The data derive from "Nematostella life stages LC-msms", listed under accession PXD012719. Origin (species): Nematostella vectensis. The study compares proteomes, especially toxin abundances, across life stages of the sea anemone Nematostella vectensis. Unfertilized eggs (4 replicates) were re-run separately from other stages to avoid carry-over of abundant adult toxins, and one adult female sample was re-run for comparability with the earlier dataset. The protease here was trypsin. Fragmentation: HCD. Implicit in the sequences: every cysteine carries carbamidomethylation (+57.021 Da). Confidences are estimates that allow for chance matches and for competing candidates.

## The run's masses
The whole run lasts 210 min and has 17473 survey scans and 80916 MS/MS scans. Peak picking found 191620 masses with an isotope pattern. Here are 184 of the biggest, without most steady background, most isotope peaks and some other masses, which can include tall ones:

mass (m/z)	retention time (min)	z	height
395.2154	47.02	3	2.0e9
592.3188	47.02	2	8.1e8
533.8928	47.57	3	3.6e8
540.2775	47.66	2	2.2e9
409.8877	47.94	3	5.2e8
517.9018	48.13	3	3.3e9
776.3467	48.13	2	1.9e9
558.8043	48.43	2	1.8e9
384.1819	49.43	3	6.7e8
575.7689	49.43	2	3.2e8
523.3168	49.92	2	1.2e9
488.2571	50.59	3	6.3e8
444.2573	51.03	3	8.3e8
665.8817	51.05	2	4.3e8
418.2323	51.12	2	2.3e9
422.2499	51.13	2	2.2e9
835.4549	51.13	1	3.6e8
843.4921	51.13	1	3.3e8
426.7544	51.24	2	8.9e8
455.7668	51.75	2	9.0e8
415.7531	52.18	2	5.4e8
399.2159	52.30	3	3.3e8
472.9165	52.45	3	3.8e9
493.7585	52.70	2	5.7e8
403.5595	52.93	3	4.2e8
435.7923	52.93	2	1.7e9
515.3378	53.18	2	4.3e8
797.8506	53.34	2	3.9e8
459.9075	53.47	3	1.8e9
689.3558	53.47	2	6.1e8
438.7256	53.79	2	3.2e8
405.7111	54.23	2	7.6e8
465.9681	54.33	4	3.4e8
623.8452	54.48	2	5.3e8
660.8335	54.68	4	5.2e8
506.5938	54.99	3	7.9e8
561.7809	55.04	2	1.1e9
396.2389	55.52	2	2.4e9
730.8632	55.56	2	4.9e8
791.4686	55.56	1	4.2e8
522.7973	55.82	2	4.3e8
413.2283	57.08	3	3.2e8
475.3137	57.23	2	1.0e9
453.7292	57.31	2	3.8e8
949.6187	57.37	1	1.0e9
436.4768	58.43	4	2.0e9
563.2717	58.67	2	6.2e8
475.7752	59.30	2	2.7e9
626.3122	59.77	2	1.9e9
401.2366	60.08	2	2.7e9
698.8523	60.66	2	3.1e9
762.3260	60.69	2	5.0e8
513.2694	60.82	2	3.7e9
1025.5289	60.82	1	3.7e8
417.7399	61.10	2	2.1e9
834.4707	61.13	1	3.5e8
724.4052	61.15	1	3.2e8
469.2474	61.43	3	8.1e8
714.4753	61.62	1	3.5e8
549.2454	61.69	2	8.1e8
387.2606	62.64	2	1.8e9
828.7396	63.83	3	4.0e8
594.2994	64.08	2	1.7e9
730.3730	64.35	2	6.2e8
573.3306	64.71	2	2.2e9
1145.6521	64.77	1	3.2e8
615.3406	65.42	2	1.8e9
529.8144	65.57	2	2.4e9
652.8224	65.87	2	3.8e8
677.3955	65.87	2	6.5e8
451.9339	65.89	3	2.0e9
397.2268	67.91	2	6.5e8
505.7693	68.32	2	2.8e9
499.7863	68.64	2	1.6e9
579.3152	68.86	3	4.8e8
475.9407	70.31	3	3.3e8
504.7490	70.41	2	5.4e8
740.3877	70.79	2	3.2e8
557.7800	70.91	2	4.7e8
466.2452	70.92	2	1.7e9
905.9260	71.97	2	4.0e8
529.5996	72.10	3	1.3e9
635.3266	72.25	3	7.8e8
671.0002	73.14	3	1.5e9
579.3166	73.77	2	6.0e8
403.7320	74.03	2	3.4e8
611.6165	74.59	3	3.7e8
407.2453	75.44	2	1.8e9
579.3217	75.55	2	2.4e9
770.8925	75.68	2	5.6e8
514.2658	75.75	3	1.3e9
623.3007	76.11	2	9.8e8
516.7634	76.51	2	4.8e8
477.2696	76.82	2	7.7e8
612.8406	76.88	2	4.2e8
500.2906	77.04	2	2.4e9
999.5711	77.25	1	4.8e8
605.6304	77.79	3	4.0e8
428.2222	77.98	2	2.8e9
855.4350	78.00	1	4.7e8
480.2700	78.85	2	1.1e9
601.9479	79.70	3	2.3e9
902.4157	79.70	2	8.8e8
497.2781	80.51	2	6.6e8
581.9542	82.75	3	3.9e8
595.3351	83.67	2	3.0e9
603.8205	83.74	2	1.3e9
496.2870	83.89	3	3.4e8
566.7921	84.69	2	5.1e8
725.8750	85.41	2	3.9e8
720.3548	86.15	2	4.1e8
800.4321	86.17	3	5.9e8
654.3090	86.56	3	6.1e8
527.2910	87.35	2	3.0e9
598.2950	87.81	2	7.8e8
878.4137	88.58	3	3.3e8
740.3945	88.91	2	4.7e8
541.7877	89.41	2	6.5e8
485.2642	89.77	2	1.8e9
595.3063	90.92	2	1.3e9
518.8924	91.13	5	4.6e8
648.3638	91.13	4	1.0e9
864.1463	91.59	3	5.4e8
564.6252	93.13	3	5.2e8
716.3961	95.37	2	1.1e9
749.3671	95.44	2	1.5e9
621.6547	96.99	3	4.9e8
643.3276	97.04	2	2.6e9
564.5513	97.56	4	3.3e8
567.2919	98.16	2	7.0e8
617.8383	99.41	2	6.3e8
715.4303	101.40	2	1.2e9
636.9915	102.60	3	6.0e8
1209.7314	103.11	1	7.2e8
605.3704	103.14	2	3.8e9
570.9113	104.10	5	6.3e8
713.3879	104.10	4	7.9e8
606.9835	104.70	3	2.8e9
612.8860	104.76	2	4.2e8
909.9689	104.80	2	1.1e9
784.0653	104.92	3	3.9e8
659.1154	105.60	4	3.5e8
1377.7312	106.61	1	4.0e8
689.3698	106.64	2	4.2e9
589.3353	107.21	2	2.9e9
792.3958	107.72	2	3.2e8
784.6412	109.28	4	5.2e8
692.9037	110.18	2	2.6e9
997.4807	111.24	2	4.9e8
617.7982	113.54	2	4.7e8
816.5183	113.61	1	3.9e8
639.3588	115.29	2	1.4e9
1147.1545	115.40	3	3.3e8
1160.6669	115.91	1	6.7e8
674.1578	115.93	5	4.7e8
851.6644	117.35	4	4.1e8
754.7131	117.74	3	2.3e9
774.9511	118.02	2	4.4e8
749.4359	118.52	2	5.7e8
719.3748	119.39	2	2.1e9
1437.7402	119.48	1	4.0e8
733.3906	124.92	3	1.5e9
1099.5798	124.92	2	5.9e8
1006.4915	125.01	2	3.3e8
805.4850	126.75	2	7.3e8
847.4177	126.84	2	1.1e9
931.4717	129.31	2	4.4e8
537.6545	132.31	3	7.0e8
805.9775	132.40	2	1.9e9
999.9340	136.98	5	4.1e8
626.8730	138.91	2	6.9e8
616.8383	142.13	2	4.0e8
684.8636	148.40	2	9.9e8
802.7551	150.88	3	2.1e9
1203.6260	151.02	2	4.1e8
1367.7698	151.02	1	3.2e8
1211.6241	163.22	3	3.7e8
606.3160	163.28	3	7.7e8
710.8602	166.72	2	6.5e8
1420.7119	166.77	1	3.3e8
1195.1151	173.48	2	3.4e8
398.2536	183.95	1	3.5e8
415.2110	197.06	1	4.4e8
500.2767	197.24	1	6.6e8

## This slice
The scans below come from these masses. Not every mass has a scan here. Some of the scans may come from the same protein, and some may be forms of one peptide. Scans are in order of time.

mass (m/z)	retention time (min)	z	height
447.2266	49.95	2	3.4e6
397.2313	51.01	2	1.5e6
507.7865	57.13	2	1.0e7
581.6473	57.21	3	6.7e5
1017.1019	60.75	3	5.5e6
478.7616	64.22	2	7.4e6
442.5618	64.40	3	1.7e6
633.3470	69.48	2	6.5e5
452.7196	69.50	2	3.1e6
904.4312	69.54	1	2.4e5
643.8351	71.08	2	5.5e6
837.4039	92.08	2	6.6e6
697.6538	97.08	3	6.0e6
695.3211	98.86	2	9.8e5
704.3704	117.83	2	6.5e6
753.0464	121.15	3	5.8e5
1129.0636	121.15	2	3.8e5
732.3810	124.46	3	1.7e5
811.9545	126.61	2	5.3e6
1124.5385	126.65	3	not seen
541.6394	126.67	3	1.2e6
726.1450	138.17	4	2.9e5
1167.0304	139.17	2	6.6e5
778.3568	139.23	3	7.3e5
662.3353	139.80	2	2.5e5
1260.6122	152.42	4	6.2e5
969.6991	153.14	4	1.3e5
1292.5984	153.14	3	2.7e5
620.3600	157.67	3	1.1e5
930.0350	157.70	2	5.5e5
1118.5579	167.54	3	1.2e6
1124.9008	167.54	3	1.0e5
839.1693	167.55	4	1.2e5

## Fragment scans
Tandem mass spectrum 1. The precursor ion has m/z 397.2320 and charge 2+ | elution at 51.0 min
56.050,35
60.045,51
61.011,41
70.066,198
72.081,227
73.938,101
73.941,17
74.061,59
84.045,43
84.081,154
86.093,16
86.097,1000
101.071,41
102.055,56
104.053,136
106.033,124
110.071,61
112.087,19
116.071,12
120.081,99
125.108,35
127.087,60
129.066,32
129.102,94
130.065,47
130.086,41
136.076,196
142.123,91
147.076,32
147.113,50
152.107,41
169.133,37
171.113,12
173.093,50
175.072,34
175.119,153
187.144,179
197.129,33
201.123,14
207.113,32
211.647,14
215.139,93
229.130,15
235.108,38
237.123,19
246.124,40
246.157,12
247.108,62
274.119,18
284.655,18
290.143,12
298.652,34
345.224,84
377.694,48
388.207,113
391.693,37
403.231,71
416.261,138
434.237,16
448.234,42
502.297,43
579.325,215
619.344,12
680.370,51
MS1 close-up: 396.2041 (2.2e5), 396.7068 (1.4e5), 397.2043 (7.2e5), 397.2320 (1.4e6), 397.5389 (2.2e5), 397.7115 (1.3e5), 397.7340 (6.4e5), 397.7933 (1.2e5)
Top hit: LTYAVAR
Assignment confidence: high
Ions assigned: 72.081 (imm V); 74.061 (imm T); 86.097 (imm L/I); 112.087 (imm R-17); 136.076 (imm Y); 171.113 (int(AV)); 175.119 (y1); 187.144 (a2); 197.129 (b2-18); 207.113 (int(YA-28)); 215.139 (b2); 229.130 (y2-17); 235.108 (int(YA)); 246.157 (y2); 345.224 (y3); 416.261 (y4); 579.325 (y5); 619.344 (b6); 680.370 (y6)

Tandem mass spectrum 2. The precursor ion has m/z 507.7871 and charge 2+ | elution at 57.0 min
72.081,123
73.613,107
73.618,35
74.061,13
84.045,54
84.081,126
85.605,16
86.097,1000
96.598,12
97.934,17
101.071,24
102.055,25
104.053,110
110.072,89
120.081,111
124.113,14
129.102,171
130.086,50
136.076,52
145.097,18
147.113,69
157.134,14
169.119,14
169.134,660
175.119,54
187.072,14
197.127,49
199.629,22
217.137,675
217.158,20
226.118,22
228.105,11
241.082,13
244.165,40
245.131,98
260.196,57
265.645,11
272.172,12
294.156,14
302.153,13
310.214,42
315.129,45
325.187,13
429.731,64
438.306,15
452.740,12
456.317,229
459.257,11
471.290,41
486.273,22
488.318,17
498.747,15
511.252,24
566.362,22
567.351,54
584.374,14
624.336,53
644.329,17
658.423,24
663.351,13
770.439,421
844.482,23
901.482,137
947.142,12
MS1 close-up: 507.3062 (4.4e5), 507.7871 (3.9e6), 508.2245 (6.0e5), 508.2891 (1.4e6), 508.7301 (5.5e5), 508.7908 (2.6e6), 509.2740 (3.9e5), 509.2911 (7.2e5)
Top hit: IMGEQPVLK
Assignment confidence: high
Ions assigned: 72.081 (imm V); 84.045 (imm E-18); 84.081 (imm K-17); 86.097 (imm L/I); 101.071 (imm Q); 102.055 (imm E); 104.053 (imm M); 129.102 (y1-18); 130.086 (y1-17); 147.113 (y1); 169.134 (int(PV-28)); 187.072 (int(GE)); 197.127 (int(PV)); 217.137 (a2); 226.118 (int(QP)); 245.131 (b2); 260.196 (y2); 302.153 (b3); 310.214 (int(PVL)); 315.129 (int(GEQ)); 325.187 (int(QPV)); 438.306 (y4-18); 456.317 (y4); 567.351 (y5-17); 584.374 (y5); 770.439 (y7); 901.482 (y8)

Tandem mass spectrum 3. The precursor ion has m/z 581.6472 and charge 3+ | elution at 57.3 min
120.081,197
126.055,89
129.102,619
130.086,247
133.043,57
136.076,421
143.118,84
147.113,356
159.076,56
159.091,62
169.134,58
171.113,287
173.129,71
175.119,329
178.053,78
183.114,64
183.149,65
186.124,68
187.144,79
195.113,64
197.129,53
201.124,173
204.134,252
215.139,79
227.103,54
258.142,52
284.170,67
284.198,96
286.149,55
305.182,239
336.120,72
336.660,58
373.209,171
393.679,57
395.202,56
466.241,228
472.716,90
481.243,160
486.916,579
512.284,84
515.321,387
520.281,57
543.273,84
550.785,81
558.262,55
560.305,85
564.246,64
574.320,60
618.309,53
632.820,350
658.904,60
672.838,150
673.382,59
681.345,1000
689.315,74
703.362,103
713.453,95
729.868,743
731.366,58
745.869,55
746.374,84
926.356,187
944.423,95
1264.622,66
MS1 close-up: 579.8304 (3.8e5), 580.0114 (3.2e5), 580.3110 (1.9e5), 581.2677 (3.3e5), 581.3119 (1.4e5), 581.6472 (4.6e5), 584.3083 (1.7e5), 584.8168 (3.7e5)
Top hit: LGLPPPEHNNSAPLTGK at M+1
Assignment confidence: high
Ions assigned: 129.102 (y1-18); 130.086 (y1-17); 143.118 (a2); 147.113 (y1); 159.076 (int(SA)); 171.113 (b2); 186.124 (y2-18); 187.144 (int(LT-28)); 195.113 (int(PP)); 197.129 (int(LT-18)); 201.124 (y4-17^2); 204.134 (y2); 215.139 (int(LT)); 227.103 (int(PE)); 284.198 (b3); 305.182 (y3); 486.916 (y14^3); 515.321 (y5); 632.820 (y12^2); 672.838 (y13-17^2); 673.382 (y7); 681.345 (y13^2); 729.868 (y14^2); 1264.622 (y12)

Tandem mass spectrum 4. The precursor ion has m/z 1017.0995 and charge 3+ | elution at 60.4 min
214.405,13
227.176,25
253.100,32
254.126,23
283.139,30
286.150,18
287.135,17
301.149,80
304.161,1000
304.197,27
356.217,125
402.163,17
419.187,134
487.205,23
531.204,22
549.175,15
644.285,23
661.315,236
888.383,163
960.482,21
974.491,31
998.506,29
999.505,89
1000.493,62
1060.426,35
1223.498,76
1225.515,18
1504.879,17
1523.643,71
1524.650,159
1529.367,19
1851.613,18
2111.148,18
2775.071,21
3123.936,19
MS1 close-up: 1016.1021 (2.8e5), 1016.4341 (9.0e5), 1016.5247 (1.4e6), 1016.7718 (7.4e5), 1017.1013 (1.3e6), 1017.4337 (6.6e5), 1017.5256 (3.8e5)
Top hit: unidentified

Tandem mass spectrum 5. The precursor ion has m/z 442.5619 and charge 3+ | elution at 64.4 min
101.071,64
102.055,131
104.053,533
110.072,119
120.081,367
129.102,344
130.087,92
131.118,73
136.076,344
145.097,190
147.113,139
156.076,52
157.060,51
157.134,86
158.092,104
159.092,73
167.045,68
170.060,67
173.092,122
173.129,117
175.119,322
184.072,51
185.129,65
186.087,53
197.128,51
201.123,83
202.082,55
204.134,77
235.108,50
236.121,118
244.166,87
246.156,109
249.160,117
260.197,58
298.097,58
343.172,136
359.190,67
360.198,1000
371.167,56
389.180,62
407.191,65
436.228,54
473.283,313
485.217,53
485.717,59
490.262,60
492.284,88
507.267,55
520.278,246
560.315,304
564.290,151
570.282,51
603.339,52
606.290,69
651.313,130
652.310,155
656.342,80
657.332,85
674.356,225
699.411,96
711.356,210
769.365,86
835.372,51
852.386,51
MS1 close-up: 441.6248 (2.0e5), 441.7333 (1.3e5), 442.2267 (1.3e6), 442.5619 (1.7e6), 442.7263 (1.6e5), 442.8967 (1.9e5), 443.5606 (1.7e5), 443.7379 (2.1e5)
Top hit: KYDLMNSINAR at M+1
Assignment confidence: high
Ions assigned: 104.053 (imm M); 136.076 (imm Y); 158.092 (y1-17); 173.129 (int(SI-28)); 175.119 (y1); 184.072 (int(NS-18)); 186.087 (int(NA)); 201.123 (int(SI)); 202.082 (int(NS)); 246.156 (y2); 343.172 (y3-17); 360.198 (y3); 389.180 (b3-18); 407.191 (b3); 436.228 (parent-18^3); 473.283 (y4); 492.284 (a4); 520.278 (b4); 560.315 (y5); 651.313 (b5); 656.342 (y6-18); 657.332 (y6-17); 674.356 (y6); 835.372 (b7-17); 852.386 (b7)

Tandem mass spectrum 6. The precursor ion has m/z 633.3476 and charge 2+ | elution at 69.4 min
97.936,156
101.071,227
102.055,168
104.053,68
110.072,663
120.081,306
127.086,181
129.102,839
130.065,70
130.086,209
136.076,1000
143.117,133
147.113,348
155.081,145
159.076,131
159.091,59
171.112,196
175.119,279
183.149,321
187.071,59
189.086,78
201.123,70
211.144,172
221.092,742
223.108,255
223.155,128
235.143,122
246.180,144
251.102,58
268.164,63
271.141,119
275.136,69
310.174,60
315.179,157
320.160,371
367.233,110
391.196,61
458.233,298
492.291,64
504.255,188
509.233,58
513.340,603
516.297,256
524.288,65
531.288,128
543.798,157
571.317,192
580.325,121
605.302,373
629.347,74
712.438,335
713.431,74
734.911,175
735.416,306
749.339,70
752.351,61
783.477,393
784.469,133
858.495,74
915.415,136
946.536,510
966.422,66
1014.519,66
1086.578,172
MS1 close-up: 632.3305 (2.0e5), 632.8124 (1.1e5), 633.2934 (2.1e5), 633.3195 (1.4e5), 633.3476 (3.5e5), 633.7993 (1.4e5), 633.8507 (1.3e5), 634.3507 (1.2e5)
Top hit: YGVYAAQPGLVK
Assignment confidence: high
Ions assigned: 101.071 (imm Q); 129.102 (y1-18); 130.086 (y1-17); 136.076 (imm Y); 147.113 (y1); 221.092 (b2); 246.180 (y2); 268.164 (int(PGL)); 271.141 (int(AAQ)); 320.160 (b3); 367.233 (int(PGLV)); 391.196 (int(GVYA)); 513.340 (y5); 712.438 (y7); 783.477 (y8); 946.536 (y9)

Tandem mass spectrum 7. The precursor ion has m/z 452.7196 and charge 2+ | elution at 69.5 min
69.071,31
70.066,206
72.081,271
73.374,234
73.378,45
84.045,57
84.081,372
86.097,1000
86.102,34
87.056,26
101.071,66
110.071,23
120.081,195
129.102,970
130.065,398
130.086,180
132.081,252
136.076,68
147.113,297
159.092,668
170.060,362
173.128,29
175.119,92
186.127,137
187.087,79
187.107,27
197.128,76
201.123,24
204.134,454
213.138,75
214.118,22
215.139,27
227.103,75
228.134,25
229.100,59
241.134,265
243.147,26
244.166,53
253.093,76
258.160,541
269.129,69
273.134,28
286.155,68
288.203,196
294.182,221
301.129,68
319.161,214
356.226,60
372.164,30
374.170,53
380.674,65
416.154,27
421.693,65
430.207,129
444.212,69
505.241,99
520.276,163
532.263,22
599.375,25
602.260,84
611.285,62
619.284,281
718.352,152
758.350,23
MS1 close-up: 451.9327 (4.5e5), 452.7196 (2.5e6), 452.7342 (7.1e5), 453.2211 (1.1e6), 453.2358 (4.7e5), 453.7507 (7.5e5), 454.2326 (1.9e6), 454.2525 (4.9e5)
Top hit: WVNWDGK
Assignment confidence: high
Ions assigned: 72.081 (imm V); 84.081 (imm K-17); 87.056 (imm N); 129.102 (y1-18); 130.086 (y1-17); 147.113 (y1); 159.092 (imm W); 187.107 (y2-17); 204.134 (y2); 258.160 (a2); 286.155 (b2); 319.161 (y3); 416.154 (int(NWD)); 505.241 (y4); 602.260 (y5-17); 619.284 (y5); 718.352 (y6)

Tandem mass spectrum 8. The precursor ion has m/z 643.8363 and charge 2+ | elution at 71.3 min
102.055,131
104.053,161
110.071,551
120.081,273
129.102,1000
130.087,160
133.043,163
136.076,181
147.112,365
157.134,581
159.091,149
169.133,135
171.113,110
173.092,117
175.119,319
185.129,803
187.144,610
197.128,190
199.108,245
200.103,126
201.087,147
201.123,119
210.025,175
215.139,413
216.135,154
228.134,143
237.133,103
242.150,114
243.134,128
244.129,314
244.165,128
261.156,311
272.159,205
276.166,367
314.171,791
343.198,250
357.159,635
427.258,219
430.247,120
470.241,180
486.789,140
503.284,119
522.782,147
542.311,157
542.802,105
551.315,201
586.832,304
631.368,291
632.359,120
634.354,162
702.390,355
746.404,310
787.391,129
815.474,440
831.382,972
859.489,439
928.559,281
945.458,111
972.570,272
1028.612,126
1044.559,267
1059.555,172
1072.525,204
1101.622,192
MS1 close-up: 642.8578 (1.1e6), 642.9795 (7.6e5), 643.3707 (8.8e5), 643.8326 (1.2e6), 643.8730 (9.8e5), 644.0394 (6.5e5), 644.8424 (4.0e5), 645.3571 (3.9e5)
Top hit: TLGALPVDEDTR
Assignment confidence: high
Ions assigned: 102.055 (imm E); 175.119 (y1); 187.144 (a2); 197.128 (b2-18); 215.139 (b2); 242.150 (int(LGA)); 244.165 (a3); 272.159 (b3); 276.166 (y2); 343.198 (b4); 831.382 (y7); 1072.525 (y10)

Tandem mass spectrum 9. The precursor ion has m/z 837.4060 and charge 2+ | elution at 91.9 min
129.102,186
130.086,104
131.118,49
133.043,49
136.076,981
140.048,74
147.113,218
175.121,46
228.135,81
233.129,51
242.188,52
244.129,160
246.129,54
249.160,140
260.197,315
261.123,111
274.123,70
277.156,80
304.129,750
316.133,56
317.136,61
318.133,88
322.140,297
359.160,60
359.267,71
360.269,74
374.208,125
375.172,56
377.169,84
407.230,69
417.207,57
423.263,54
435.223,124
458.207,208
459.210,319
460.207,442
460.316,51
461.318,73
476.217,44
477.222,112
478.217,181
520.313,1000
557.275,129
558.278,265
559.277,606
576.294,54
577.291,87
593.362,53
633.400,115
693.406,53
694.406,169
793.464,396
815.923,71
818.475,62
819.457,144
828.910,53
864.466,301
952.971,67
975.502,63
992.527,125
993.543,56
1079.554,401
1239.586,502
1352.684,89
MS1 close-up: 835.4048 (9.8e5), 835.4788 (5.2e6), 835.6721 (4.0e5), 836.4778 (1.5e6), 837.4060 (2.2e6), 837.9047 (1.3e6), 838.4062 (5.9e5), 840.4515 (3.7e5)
Top hit: GTYLCSQACLPYLK
Assignment confidence: high
Ions assigned: 129.102 (y1-18); 130.086 (y1-17); 133.043 (imm C(cam)); 136.076 (imm Y); 147.113 (y1); 233.129 (int(PY-28)); 242.188 (y2-18); 246.129 (int(LC-28)); 249.160 (int(YL-28)); 260.197 (y2); 261.123 (int(PY)); 274.123 (int(LC)); 277.156 (int(YL)); 304.129 (b3-18); 322.140 (b3); 374.208 (int(LPY)); 407.230 (a4); 423.263 (y3); 435.223 (b4); 520.313 (y4); 633.400 (y5); 864.466 (y7); 975.502 (y8-17); 992.527 (y8); 1079.554 (y9); 1239.586 (y10)

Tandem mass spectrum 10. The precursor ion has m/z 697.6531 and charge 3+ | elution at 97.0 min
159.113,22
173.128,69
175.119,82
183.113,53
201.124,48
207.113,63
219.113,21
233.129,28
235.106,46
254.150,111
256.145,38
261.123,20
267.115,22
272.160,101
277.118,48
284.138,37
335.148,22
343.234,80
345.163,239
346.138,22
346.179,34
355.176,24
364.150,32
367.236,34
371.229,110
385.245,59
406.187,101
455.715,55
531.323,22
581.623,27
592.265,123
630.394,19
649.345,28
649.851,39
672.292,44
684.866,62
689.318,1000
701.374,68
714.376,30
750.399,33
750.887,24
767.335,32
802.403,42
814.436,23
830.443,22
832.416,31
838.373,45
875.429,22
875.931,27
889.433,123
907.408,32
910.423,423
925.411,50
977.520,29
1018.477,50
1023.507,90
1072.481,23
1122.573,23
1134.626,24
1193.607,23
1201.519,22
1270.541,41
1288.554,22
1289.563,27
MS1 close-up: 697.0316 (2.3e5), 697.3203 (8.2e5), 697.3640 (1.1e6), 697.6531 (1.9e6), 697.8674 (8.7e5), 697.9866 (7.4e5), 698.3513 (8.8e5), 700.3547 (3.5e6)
Top hit: TDTCTFLSFESLPWACR
Assignment confidence: fairly high
Ions assigned: 173.128 (int(LS-28)); 175.119 (y1); 183.113 (int(LS-18)); 201.124 (int(LS)); 207.113 (int(SF-28)); 235.106 (int(SF)); 256.145 (int(PW-28)); 277.118 (int(FE)); 284.138 (int(PW)); 335.148 (y2); 345.163 (y5^2); 346.138 (int(SFE-18)); 355.176 (int(PWA)); 364.150 (int(SFE)); 406.187 (y3); 592.265 (y4); 672.292 (y5-17); 689.318 (y5); 802.403 (y6); 889.433 (y7); 1018.477 (y8)

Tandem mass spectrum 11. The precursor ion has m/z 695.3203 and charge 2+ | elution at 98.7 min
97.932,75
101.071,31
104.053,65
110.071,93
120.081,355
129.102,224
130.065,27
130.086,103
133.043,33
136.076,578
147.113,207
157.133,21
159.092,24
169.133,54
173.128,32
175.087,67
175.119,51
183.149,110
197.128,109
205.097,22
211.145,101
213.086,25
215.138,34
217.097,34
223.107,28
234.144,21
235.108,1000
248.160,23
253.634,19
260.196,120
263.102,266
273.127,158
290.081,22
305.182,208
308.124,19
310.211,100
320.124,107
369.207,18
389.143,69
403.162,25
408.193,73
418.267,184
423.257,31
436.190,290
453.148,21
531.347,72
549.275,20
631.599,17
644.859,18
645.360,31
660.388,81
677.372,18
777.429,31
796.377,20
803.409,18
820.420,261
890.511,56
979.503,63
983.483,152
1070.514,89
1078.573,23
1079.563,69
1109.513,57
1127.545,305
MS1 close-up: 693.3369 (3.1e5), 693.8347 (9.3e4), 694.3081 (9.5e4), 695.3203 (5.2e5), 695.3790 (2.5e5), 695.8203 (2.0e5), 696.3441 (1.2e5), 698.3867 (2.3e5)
Top hit: DFGSYCEILGTK
Assignment confidence: high
Ions assigned: 120.081 (imm F); 129.102 (y1-18); 130.086 (y1-17); 133.043 (imm C(cam)); 136.076 (imm Y); 147.113 (y1); 205.097 (int(FG)); 235.108 (a2); 248.160 (y2); 263.102 (b2); 290.081 (int(CE)); 305.182 (y3); 308.124 (int(GSY)); 320.124 (b3); 389.143 (b4-18); 403.162 (int(CEI)); 418.267 (y4); 531.347 (y5); 660.388 (y6); 820.420 (y7); 983.483 (y8); 1070.514 (y9); 1127.545 (y10)

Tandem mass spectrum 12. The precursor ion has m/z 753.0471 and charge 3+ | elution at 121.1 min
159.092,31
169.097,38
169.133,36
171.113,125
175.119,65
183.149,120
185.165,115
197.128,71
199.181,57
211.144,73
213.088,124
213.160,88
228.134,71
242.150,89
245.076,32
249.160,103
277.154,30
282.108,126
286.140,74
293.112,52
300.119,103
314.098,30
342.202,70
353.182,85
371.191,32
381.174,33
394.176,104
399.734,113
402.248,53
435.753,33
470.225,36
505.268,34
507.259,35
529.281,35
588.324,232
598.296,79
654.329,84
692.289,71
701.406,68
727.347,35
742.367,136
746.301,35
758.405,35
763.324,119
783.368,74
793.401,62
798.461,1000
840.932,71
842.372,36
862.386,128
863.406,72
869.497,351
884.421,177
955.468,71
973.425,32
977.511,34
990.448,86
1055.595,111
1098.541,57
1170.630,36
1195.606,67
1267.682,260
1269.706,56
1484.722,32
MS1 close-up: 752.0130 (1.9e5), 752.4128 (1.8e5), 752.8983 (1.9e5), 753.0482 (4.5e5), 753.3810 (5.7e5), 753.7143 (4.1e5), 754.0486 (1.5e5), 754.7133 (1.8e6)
Top hit: AVDESFNVQPDSVAPIWNLR
Assignment confidence: high
Ions assigned: 159.092 (imm W); 169.097 (int(AP)); 171.113 (b2); 175.119 (y1); 183.149 (int(PI-28)); 211.144 (int(PI)); 213.088 (int(PD)); 228.134 (int(VQ)); 245.076 (int(DE)); 282.108 (int(PDS-18)); 286.140 (b3); 300.119 (int(PDS)); 399.734 (y6^2); 402.248 (y3); 470.225 (int(PDSVA)); 588.324 (y4); 701.406 (y5); 746.301 (b7-17); 763.324 (b7); 798.461 (y6); 862.386 (b8); 869.497 (y7); 973.425 (b9-17); 977.511 (y17-18^2); 990.448 (b9); 1055.595 (y9); 1170.630 (y10); 1267.682 (y11)

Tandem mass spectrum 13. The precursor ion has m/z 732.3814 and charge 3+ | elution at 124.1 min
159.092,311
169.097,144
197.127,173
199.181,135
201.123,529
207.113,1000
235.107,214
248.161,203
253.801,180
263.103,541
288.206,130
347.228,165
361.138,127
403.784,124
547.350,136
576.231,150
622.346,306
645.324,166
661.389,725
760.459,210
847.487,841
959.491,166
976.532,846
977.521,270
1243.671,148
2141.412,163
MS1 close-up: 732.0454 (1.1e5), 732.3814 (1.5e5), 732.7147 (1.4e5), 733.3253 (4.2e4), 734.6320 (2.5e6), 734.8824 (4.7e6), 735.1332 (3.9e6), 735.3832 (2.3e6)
Top hit: SFSDLLSNSPAVESVNSIVTK at M+1
Assignment confidence: fairly high
Ions assigned: 169.097 (int(PA)); 201.123 (int(LS)); 207.113 (a2); 235.107 (b2); 248.161 (y2); 347.228 (y3); 547.350 (y5); 622.346 (y12^2); 645.324 (b6-18); 661.389 (y6); 760.459 (y7); 847.487 (y8); 959.491 (y9-17); 976.532 (y9); 1243.671 (y12)

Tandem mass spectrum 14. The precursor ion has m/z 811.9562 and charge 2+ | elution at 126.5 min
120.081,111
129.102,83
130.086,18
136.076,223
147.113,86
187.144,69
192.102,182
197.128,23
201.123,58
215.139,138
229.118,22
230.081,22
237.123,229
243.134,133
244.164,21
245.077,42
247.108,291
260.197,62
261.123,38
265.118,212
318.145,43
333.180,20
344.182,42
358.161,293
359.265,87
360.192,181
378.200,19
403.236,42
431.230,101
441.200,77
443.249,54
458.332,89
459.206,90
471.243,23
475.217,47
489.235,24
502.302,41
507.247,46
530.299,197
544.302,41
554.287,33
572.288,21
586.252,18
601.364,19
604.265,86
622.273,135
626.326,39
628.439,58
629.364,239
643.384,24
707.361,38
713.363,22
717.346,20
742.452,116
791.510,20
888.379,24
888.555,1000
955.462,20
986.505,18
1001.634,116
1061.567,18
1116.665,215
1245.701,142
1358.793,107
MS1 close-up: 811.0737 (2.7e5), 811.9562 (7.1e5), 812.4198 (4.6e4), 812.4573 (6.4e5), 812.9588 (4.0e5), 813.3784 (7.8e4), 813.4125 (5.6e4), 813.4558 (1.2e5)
Top hit: YTLEDIPYGLVVIK
Assignment confidence: high
Ions assigned: 129.102 (y1-18); 130.086 (y1-17); 136.076 (imm Y); 147.113 (y1); 187.144 (int(TL-28)); 197.128 (int(TL-18)); 201.123 (int(DI-28)); 215.139 (int(TL)); 229.118 (int(DI)); 237.123 (a2); 243.134 (int(LE)); 245.077 (int(ED)); 247.108 (b2-18); 260.197 (y2); 261.123 (int(PY)); 265.118 (b2); 318.145 (int(PYG)); 344.182 (int(TLE)); 358.161 (int(LED)); 359.265 (y3); 360.192 (b3-18); 378.200 (b3); 431.230 (int(IPYG)); 458.332 (y4); 459.206 (int(TLED)); 471.243 (int(LEDI)); 489.235 (b4-18); 507.247 (b4); 530.299 (int(PYGLV)); 604.265 (b5-18); 622.273 (b5); 628.439 (y6); 629.364 (int(PYGLVV)); 717.346 (b6-18); 791.510 (y7); 888.555 (y8); 1001.634 (y9); 1116.665 (y10); 1245.701 (y11); 1358.793 (y12)

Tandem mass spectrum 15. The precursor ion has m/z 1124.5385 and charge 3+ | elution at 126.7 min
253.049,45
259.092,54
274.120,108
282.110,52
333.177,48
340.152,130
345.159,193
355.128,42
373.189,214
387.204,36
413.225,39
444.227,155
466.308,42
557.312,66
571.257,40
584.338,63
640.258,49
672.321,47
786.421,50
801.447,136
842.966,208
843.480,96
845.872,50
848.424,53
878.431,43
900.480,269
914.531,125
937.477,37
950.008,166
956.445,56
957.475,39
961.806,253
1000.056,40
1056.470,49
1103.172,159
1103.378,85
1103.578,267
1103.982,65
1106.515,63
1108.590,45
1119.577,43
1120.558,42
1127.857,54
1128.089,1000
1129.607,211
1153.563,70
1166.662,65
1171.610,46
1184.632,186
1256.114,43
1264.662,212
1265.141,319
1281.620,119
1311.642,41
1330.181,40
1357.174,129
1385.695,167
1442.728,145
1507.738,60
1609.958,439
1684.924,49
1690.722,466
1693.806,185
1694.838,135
Top hit: EVEEN(+0.98)GGQCLPCVVDIRDESAVLGAVQEAVK
Assignment confidence: medium
Alternatives: EVEENGGQCLPCVVDIRDESAVLGAVQEAVK at M+1 [very low]
A deamidated peptide is hard to tell from a heavier isotope of the unmodified one.
Ions assigned (best match): 340.152 (b3-18); 571.257 (int(PCVVD)); 786.421 (y15^2); 801.447 (y8); 842.966 (y16^2); 900.480 (y17^2); 914.531 (y9); 950.008 (y18^2); 1119.577 (y21-17^2); 1128.089 (y21^2); 1184.632 (y22^2); 1385.695 (y26^2); 1507.738 (y28^2); 1684.924 (y16)

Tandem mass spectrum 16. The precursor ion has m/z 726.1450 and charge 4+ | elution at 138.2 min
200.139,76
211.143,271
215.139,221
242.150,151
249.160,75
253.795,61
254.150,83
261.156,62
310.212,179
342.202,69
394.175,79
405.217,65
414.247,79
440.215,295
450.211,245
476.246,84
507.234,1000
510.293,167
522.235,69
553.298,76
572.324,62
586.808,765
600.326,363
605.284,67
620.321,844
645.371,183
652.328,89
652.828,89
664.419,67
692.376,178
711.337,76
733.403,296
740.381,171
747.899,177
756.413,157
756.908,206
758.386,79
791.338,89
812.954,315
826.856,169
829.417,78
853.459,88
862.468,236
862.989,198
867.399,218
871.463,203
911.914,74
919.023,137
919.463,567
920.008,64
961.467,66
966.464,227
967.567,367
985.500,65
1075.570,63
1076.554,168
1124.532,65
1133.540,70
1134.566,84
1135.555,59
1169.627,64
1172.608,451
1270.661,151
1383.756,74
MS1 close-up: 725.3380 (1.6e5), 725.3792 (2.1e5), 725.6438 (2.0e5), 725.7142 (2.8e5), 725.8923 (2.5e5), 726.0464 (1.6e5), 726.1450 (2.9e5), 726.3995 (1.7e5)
Top hit: none found
Part of the spectrum fits: LTESVDLLMPGVGEIIGGSMR/3 at m/z 725.38, with 215.139 (b2); 450.211 (y4); 507.234 (y5); 620.321 (y6); 733.403 (y7); 919.463 (y9); 1172.608 (y12)

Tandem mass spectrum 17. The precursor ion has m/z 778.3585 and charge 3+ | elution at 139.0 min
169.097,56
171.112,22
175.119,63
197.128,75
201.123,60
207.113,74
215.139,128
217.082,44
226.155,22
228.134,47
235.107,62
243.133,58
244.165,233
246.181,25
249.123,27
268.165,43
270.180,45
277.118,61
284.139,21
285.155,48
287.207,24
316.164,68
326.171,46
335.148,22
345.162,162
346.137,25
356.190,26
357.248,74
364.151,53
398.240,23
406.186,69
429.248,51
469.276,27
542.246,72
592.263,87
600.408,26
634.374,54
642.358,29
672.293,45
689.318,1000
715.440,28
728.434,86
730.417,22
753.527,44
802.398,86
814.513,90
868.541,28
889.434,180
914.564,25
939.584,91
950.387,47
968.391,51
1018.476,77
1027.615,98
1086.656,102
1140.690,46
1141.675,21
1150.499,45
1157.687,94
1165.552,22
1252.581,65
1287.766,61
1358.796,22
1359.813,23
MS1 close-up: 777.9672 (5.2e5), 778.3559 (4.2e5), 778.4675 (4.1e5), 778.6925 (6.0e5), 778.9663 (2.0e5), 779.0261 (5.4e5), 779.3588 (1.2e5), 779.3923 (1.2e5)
Against scan 10, the neutral mass is about 242.12 Da heavier. The peaks in common include scan 10's y2, y3, y4, y5, y5^2, y6, y7 and y8.
Top hit: EITDTCTFLSFESLPWACR
Assignment confidence: high
Ions assigned: 175.119 (y1); 201.123 (int(LS)); 207.113 (int(SF-28)); 215.139 (a2); 217.082 (int(TD)); 235.107 (int(SF)); 243.133 (b2); 249.123 (int(TF)); 277.118 (int(FE)); 284.139 (int(PW)); 326.171 (b3-18); 335.148 (y2); 345.162 (y5^2); 346.137 (int(SFE-18)); 364.151 (int(SFE)); 406.186 (y3); 542.246 (b5-18); 592.263 (y4); 672.293 (y5-17); 689.318 (y5); 802.398 (y6); 889.434 (y7); 950.387 (b8-18); 968.391 (b8); 1018.476 (y8); 1150.499 (b10-18); 1165.552 (y9); 1252.581 (y10)

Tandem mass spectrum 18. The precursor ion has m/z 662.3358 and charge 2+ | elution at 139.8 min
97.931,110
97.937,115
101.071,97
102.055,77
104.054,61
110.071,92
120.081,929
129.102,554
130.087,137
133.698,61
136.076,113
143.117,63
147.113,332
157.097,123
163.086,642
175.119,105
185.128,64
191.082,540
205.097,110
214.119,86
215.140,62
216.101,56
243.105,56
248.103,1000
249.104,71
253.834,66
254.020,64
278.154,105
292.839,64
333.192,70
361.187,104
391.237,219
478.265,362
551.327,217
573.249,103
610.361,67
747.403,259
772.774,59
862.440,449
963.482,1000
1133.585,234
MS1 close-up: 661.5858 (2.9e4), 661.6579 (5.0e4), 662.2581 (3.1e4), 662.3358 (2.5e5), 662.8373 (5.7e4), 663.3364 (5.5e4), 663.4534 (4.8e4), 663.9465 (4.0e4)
Top hit: (+43.01)-FGITDVQELMK
Assignment confidence: fairly high
Ions assigned: 101.071 (imm Q); 102.055 (imm E); 104.054 (imm M); 120.081 (imm F); 129.102 (y1-18); 130.087 (y1-17); 147.113 (y1); 163.086 (a1); 191.082 (b1); 215.140 (int(IT)); 248.103 (b2); 278.154 (y2); 333.192 (a3); 361.187 (b3); 391.237 (y3); 747.403 (y6); 862.440 (y7); 963.482 (y8); 1133.585 (y10)

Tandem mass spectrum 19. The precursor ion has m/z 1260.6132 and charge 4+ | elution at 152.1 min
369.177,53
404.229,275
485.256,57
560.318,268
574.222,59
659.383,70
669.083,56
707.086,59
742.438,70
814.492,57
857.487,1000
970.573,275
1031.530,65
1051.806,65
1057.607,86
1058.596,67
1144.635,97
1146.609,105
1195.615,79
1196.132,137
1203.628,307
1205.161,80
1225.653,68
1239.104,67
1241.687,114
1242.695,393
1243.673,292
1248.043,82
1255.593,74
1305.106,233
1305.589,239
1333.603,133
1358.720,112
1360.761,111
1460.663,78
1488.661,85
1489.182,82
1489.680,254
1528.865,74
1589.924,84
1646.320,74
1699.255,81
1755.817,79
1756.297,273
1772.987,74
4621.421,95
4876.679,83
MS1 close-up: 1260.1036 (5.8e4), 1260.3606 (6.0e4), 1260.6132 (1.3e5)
Top hit: unknown

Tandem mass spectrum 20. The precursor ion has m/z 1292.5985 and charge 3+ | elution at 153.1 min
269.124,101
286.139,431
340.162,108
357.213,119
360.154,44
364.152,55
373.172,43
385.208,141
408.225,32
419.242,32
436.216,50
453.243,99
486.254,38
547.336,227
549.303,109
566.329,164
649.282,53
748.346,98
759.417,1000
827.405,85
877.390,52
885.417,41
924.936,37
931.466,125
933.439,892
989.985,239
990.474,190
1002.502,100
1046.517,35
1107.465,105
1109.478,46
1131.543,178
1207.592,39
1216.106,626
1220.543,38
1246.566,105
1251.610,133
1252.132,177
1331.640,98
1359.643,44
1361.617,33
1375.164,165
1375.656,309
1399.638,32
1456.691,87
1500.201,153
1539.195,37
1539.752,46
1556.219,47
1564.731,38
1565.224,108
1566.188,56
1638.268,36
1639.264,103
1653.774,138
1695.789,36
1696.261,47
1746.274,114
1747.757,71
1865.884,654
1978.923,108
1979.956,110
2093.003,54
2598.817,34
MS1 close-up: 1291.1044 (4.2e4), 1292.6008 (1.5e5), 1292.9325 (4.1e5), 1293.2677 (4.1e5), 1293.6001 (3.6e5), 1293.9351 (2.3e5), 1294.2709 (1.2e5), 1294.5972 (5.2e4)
Top hit: DIGVTDFESYSCAPGNALLPDFFLDEAGDPDKLMR
Assignment confidence: high
Ions assigned: 269.124 (int(PGN)); 286.139 (b3); 340.162 (int(APGN)); 357.213 (a4); 360.154 (int(PDF)); 364.152 (int(TDF)); 373.172 (int(GVTD)); 385.208 (b4); 408.225 (int(FFL)); 419.242 (y3); 453.243 (int(PGNAL)); 486.254 (b5); 547.336 (y4); 566.329 (int(PGNALL)); 748.346 (b7); 759.417 (y6); 827.405 (y14^2); 877.390 (b8); 924.936 (y16-17^2); 931.466 (y8); 933.439 (y16^2); 989.985 (y17^2); 1002.502 (y9); 1046.517 (y18^2); 1109.478 (b10-18); 1131.543 (y10); 1207.592 (y22-17^2); 1216.106 (y22^2); 1246.566 (y11); 1251.610 (y23^2); 1331.640 (y24^2); 1359.643 (y12); 1375.164 (y25^2); 1375.656 (y25^2+i); 1456.691 (y26^2); 1500.201 (y27^2); 1556.219 (y28-17^2); 1564.731 (y28^2); 1565.224 (y28^2+i); 1638.268 (y29^2); 1653.774 (y14); 1695.789 (y30^2); 1746.274 (y31^2); 1865.884 (y16); 1978.923 (y17)

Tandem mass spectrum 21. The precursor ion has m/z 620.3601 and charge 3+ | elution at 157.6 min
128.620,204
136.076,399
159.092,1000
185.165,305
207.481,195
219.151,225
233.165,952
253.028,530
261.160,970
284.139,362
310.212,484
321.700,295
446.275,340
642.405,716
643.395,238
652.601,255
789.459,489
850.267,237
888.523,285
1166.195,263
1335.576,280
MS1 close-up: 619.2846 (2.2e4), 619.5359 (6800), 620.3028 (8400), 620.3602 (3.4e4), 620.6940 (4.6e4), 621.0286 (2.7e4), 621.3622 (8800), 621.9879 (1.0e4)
Top hit: IFIVNTPWVFPVLWK
Assignment confidence: fairly high
Ions assigned: 159.092 (imm W); 233.165 (a2); 261.160 (b2); 284.139 (int(PW)); 310.212 (int(PVL)); 321.700 (y5^2); 446.275 (y3); 642.405 (y5); 789.459 (y6); 888.523 (y7)

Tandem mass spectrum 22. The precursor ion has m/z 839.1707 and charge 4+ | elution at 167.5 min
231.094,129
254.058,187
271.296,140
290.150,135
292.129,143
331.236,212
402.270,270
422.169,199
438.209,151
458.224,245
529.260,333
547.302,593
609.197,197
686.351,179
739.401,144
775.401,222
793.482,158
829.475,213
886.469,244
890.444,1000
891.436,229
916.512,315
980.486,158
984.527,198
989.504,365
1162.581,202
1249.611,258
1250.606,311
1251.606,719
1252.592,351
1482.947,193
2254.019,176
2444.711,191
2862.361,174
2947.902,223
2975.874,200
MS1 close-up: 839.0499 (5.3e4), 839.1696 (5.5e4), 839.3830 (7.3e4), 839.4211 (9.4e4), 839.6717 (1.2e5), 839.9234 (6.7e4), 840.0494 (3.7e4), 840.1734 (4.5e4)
Top hit: SLQEAPLFYQGATQSAADLLSDMSNEALAIAK
Assignment confidence: fairly high
Ions assigned: 331.236 (y3); 402.270 (y4); 458.224 (b4); 529.260 (b5); 739.401 (b7); 829.475 (y8); 886.469 (b8); 916.512 (y9); 1162.581 (y11); 1249.611 (y12); 1250.606 (y12+i)

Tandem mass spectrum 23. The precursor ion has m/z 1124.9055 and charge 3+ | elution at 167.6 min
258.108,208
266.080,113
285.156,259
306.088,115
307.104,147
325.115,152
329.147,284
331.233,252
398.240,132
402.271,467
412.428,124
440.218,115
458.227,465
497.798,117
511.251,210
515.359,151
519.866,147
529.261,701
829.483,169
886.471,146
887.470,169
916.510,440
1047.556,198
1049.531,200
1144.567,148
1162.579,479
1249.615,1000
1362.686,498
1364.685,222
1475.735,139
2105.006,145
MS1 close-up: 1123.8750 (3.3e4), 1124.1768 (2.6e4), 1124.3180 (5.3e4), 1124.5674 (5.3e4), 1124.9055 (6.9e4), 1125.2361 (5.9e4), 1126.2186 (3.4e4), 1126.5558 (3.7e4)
Top hit: SLQEAP(+15.99)LFYQGATQSAADLLSDMSNEALAIAK at M+3
Assignment confidence: fairly high
Ions assigned: 258.108 (int(QE)); 329.147 (int(QEA)); 331.233 (y3); 402.271 (y4); 440.218 (b4-18); 458.227 (b4); 511.251 (b5-18); 515.359 (y5); 529.261 (b5); 829.483 (y8); 916.510 (y9); 1047.556 (y10); 1144.567 (y11-18); 1162.579 (y11); 1249.615 (y12); 1362.686 (y13); 1364.685 (y26^2)

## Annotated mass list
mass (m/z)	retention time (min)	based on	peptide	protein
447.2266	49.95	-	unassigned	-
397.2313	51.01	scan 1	LTYAVAR	SCP domain-containing protein (A7RH92)
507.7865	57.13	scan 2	IMGEQPVLK	Opine dehydrogenase domain-containing protein (A7RLH1)
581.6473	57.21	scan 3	LGLPPPEHNNSAPLTGK at M+1	Serine/threonine protein phosphatase 2A regulatory subunit (A7RJB0)
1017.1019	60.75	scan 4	unassigned	-
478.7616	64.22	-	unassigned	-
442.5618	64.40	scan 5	KYDLMNSINAR at M+1	Hydroxysteroid dehydrogenase-like protein 2 (A7S138)
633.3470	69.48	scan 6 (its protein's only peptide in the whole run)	YGVYAAQPGLVK	Large ribosomal subunit protein uL16m (A7SFH6) (rests on one peptide)
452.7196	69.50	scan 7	WVNWDGK	Opine dehydrogenase domain-containing protein (A7RLH1)
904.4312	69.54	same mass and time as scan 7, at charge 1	WVNWDGK	Opine dehydrogenase domain-containing protein (A7RLH1)
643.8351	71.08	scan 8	TLGALPVDEDTR	SCP domain-containing protein (A7RH92)
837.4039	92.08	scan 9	GTYLCSQACLPYLK	Hydroxysteroid dehydrogenase-like protein 2 (A7S138)
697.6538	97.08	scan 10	TDTCTFLSFESLPWACR	Opine dehydrogenase domain-containing protein (A7RLH1)
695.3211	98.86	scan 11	DFGSYCEILGTK	Opine dehydrogenase domain-containing protein (A7RLH1)
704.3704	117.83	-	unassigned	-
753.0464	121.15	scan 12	AVDESFNVQPDSVAPIWNLR	sulfite oxidase (A7RTU7)
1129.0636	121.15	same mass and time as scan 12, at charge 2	AVDESFNVQPDSVAPIWNLR	sulfite oxidase (A7RTU7)
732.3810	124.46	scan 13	SFSDLLSNSPAVESVNSIVTK at M+1	v1g229988
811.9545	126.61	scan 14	YTLEDIPYGLVVIK	Opine dehydrogenase domain-containing protein (A7RLH1)
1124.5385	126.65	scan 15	EVEEN(+0.98)GGQCLPCVVDIRDESAVLGAVQEAVK (uncertain)	Hydroxysteroid dehydrogenase-like protein 2 (A7S138)
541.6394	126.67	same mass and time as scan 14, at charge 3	YTLEDIPYGLVVIK	Opine dehydrogenase domain-containing protein (A7RLH1)
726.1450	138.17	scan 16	unassigned	-
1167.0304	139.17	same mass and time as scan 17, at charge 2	EITDTCTFLSFESLPWACR	Opine dehydrogenase domain-containing protein (A7RLH1)
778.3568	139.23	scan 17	EITDTCTFLSFESLPWACR	Opine dehydrogenase domain-containing protein (A7RLH1)
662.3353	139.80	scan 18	(+43.01)-FGITDVQELMK	Opine dehydrogenase domain-containing protein (A7RLH1)
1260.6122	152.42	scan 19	unassigned	-
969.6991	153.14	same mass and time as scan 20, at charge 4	DIGVTDFESYSCAPGNALLPDFFLDEAGDPDKLMR	Hydroxysteroid dehydrogenase-like protein 2 (A7S138)
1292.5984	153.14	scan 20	DIGVTDFESYSCAPGNALLPDFFLDEAGDPDKLMR	Hydroxysteroid dehydrogenase-like protein 2 (A7S138)
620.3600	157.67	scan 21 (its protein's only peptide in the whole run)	IFIVNTPWVFPVLWK	CRAL-TRIO domain-containing protein (A7RXE8) (rests on one peptide)
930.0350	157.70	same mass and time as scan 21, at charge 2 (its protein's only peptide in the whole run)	IFIVNTPWVFPVLWK	CRAL-TRIO domain-containing protein (A7RXE8) (rests on one peptide)
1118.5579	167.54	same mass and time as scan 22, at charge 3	SLQEAPLFYQGATQSAADLLSDMSNEALAIAK	Opine dehydrogenase domain-containing protein (A7RLH1)
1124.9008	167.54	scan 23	SLQEAP(+15.99)LFYQGATQSAADLLSDMSNEALAIAK at M+3	Opine dehydrogenase domain-containing protein (A7RLH1)
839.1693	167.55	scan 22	SLQEAPLFYQGATQSAADLLSDMSNEALAIAK	Opine dehydrogenase domain-containing protein (A7RLH1)

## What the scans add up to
- Scans 1 and 8: 2 peptides of SCP domain-containing protein (NEMVEDRAFT_v1g233975, A7RH92). These scans cover residues 203-214 and 331-337 of its 358 residues.
- Scans 2, 7, 10, 11, 14, 17, 18, 22 and 23: 8 peptides of Opine dehydrogenase domain-containing protein (NEMVEDRAFT_v1g179381, A7RLH1). These scans cover residues 134-152, 155-166, 191-199, 225-263, 330-343 and 391-401 of its 402 residues.
- Scans 5, 9, 15 and 20: 4 peptides of Hydroxysteroid dehydrogenase-like protein 2 (NEMVEDRAFT_v1g184356, A7S138). These scans cover residues 59-89, 116-140 and 252-286 of its 415 residues.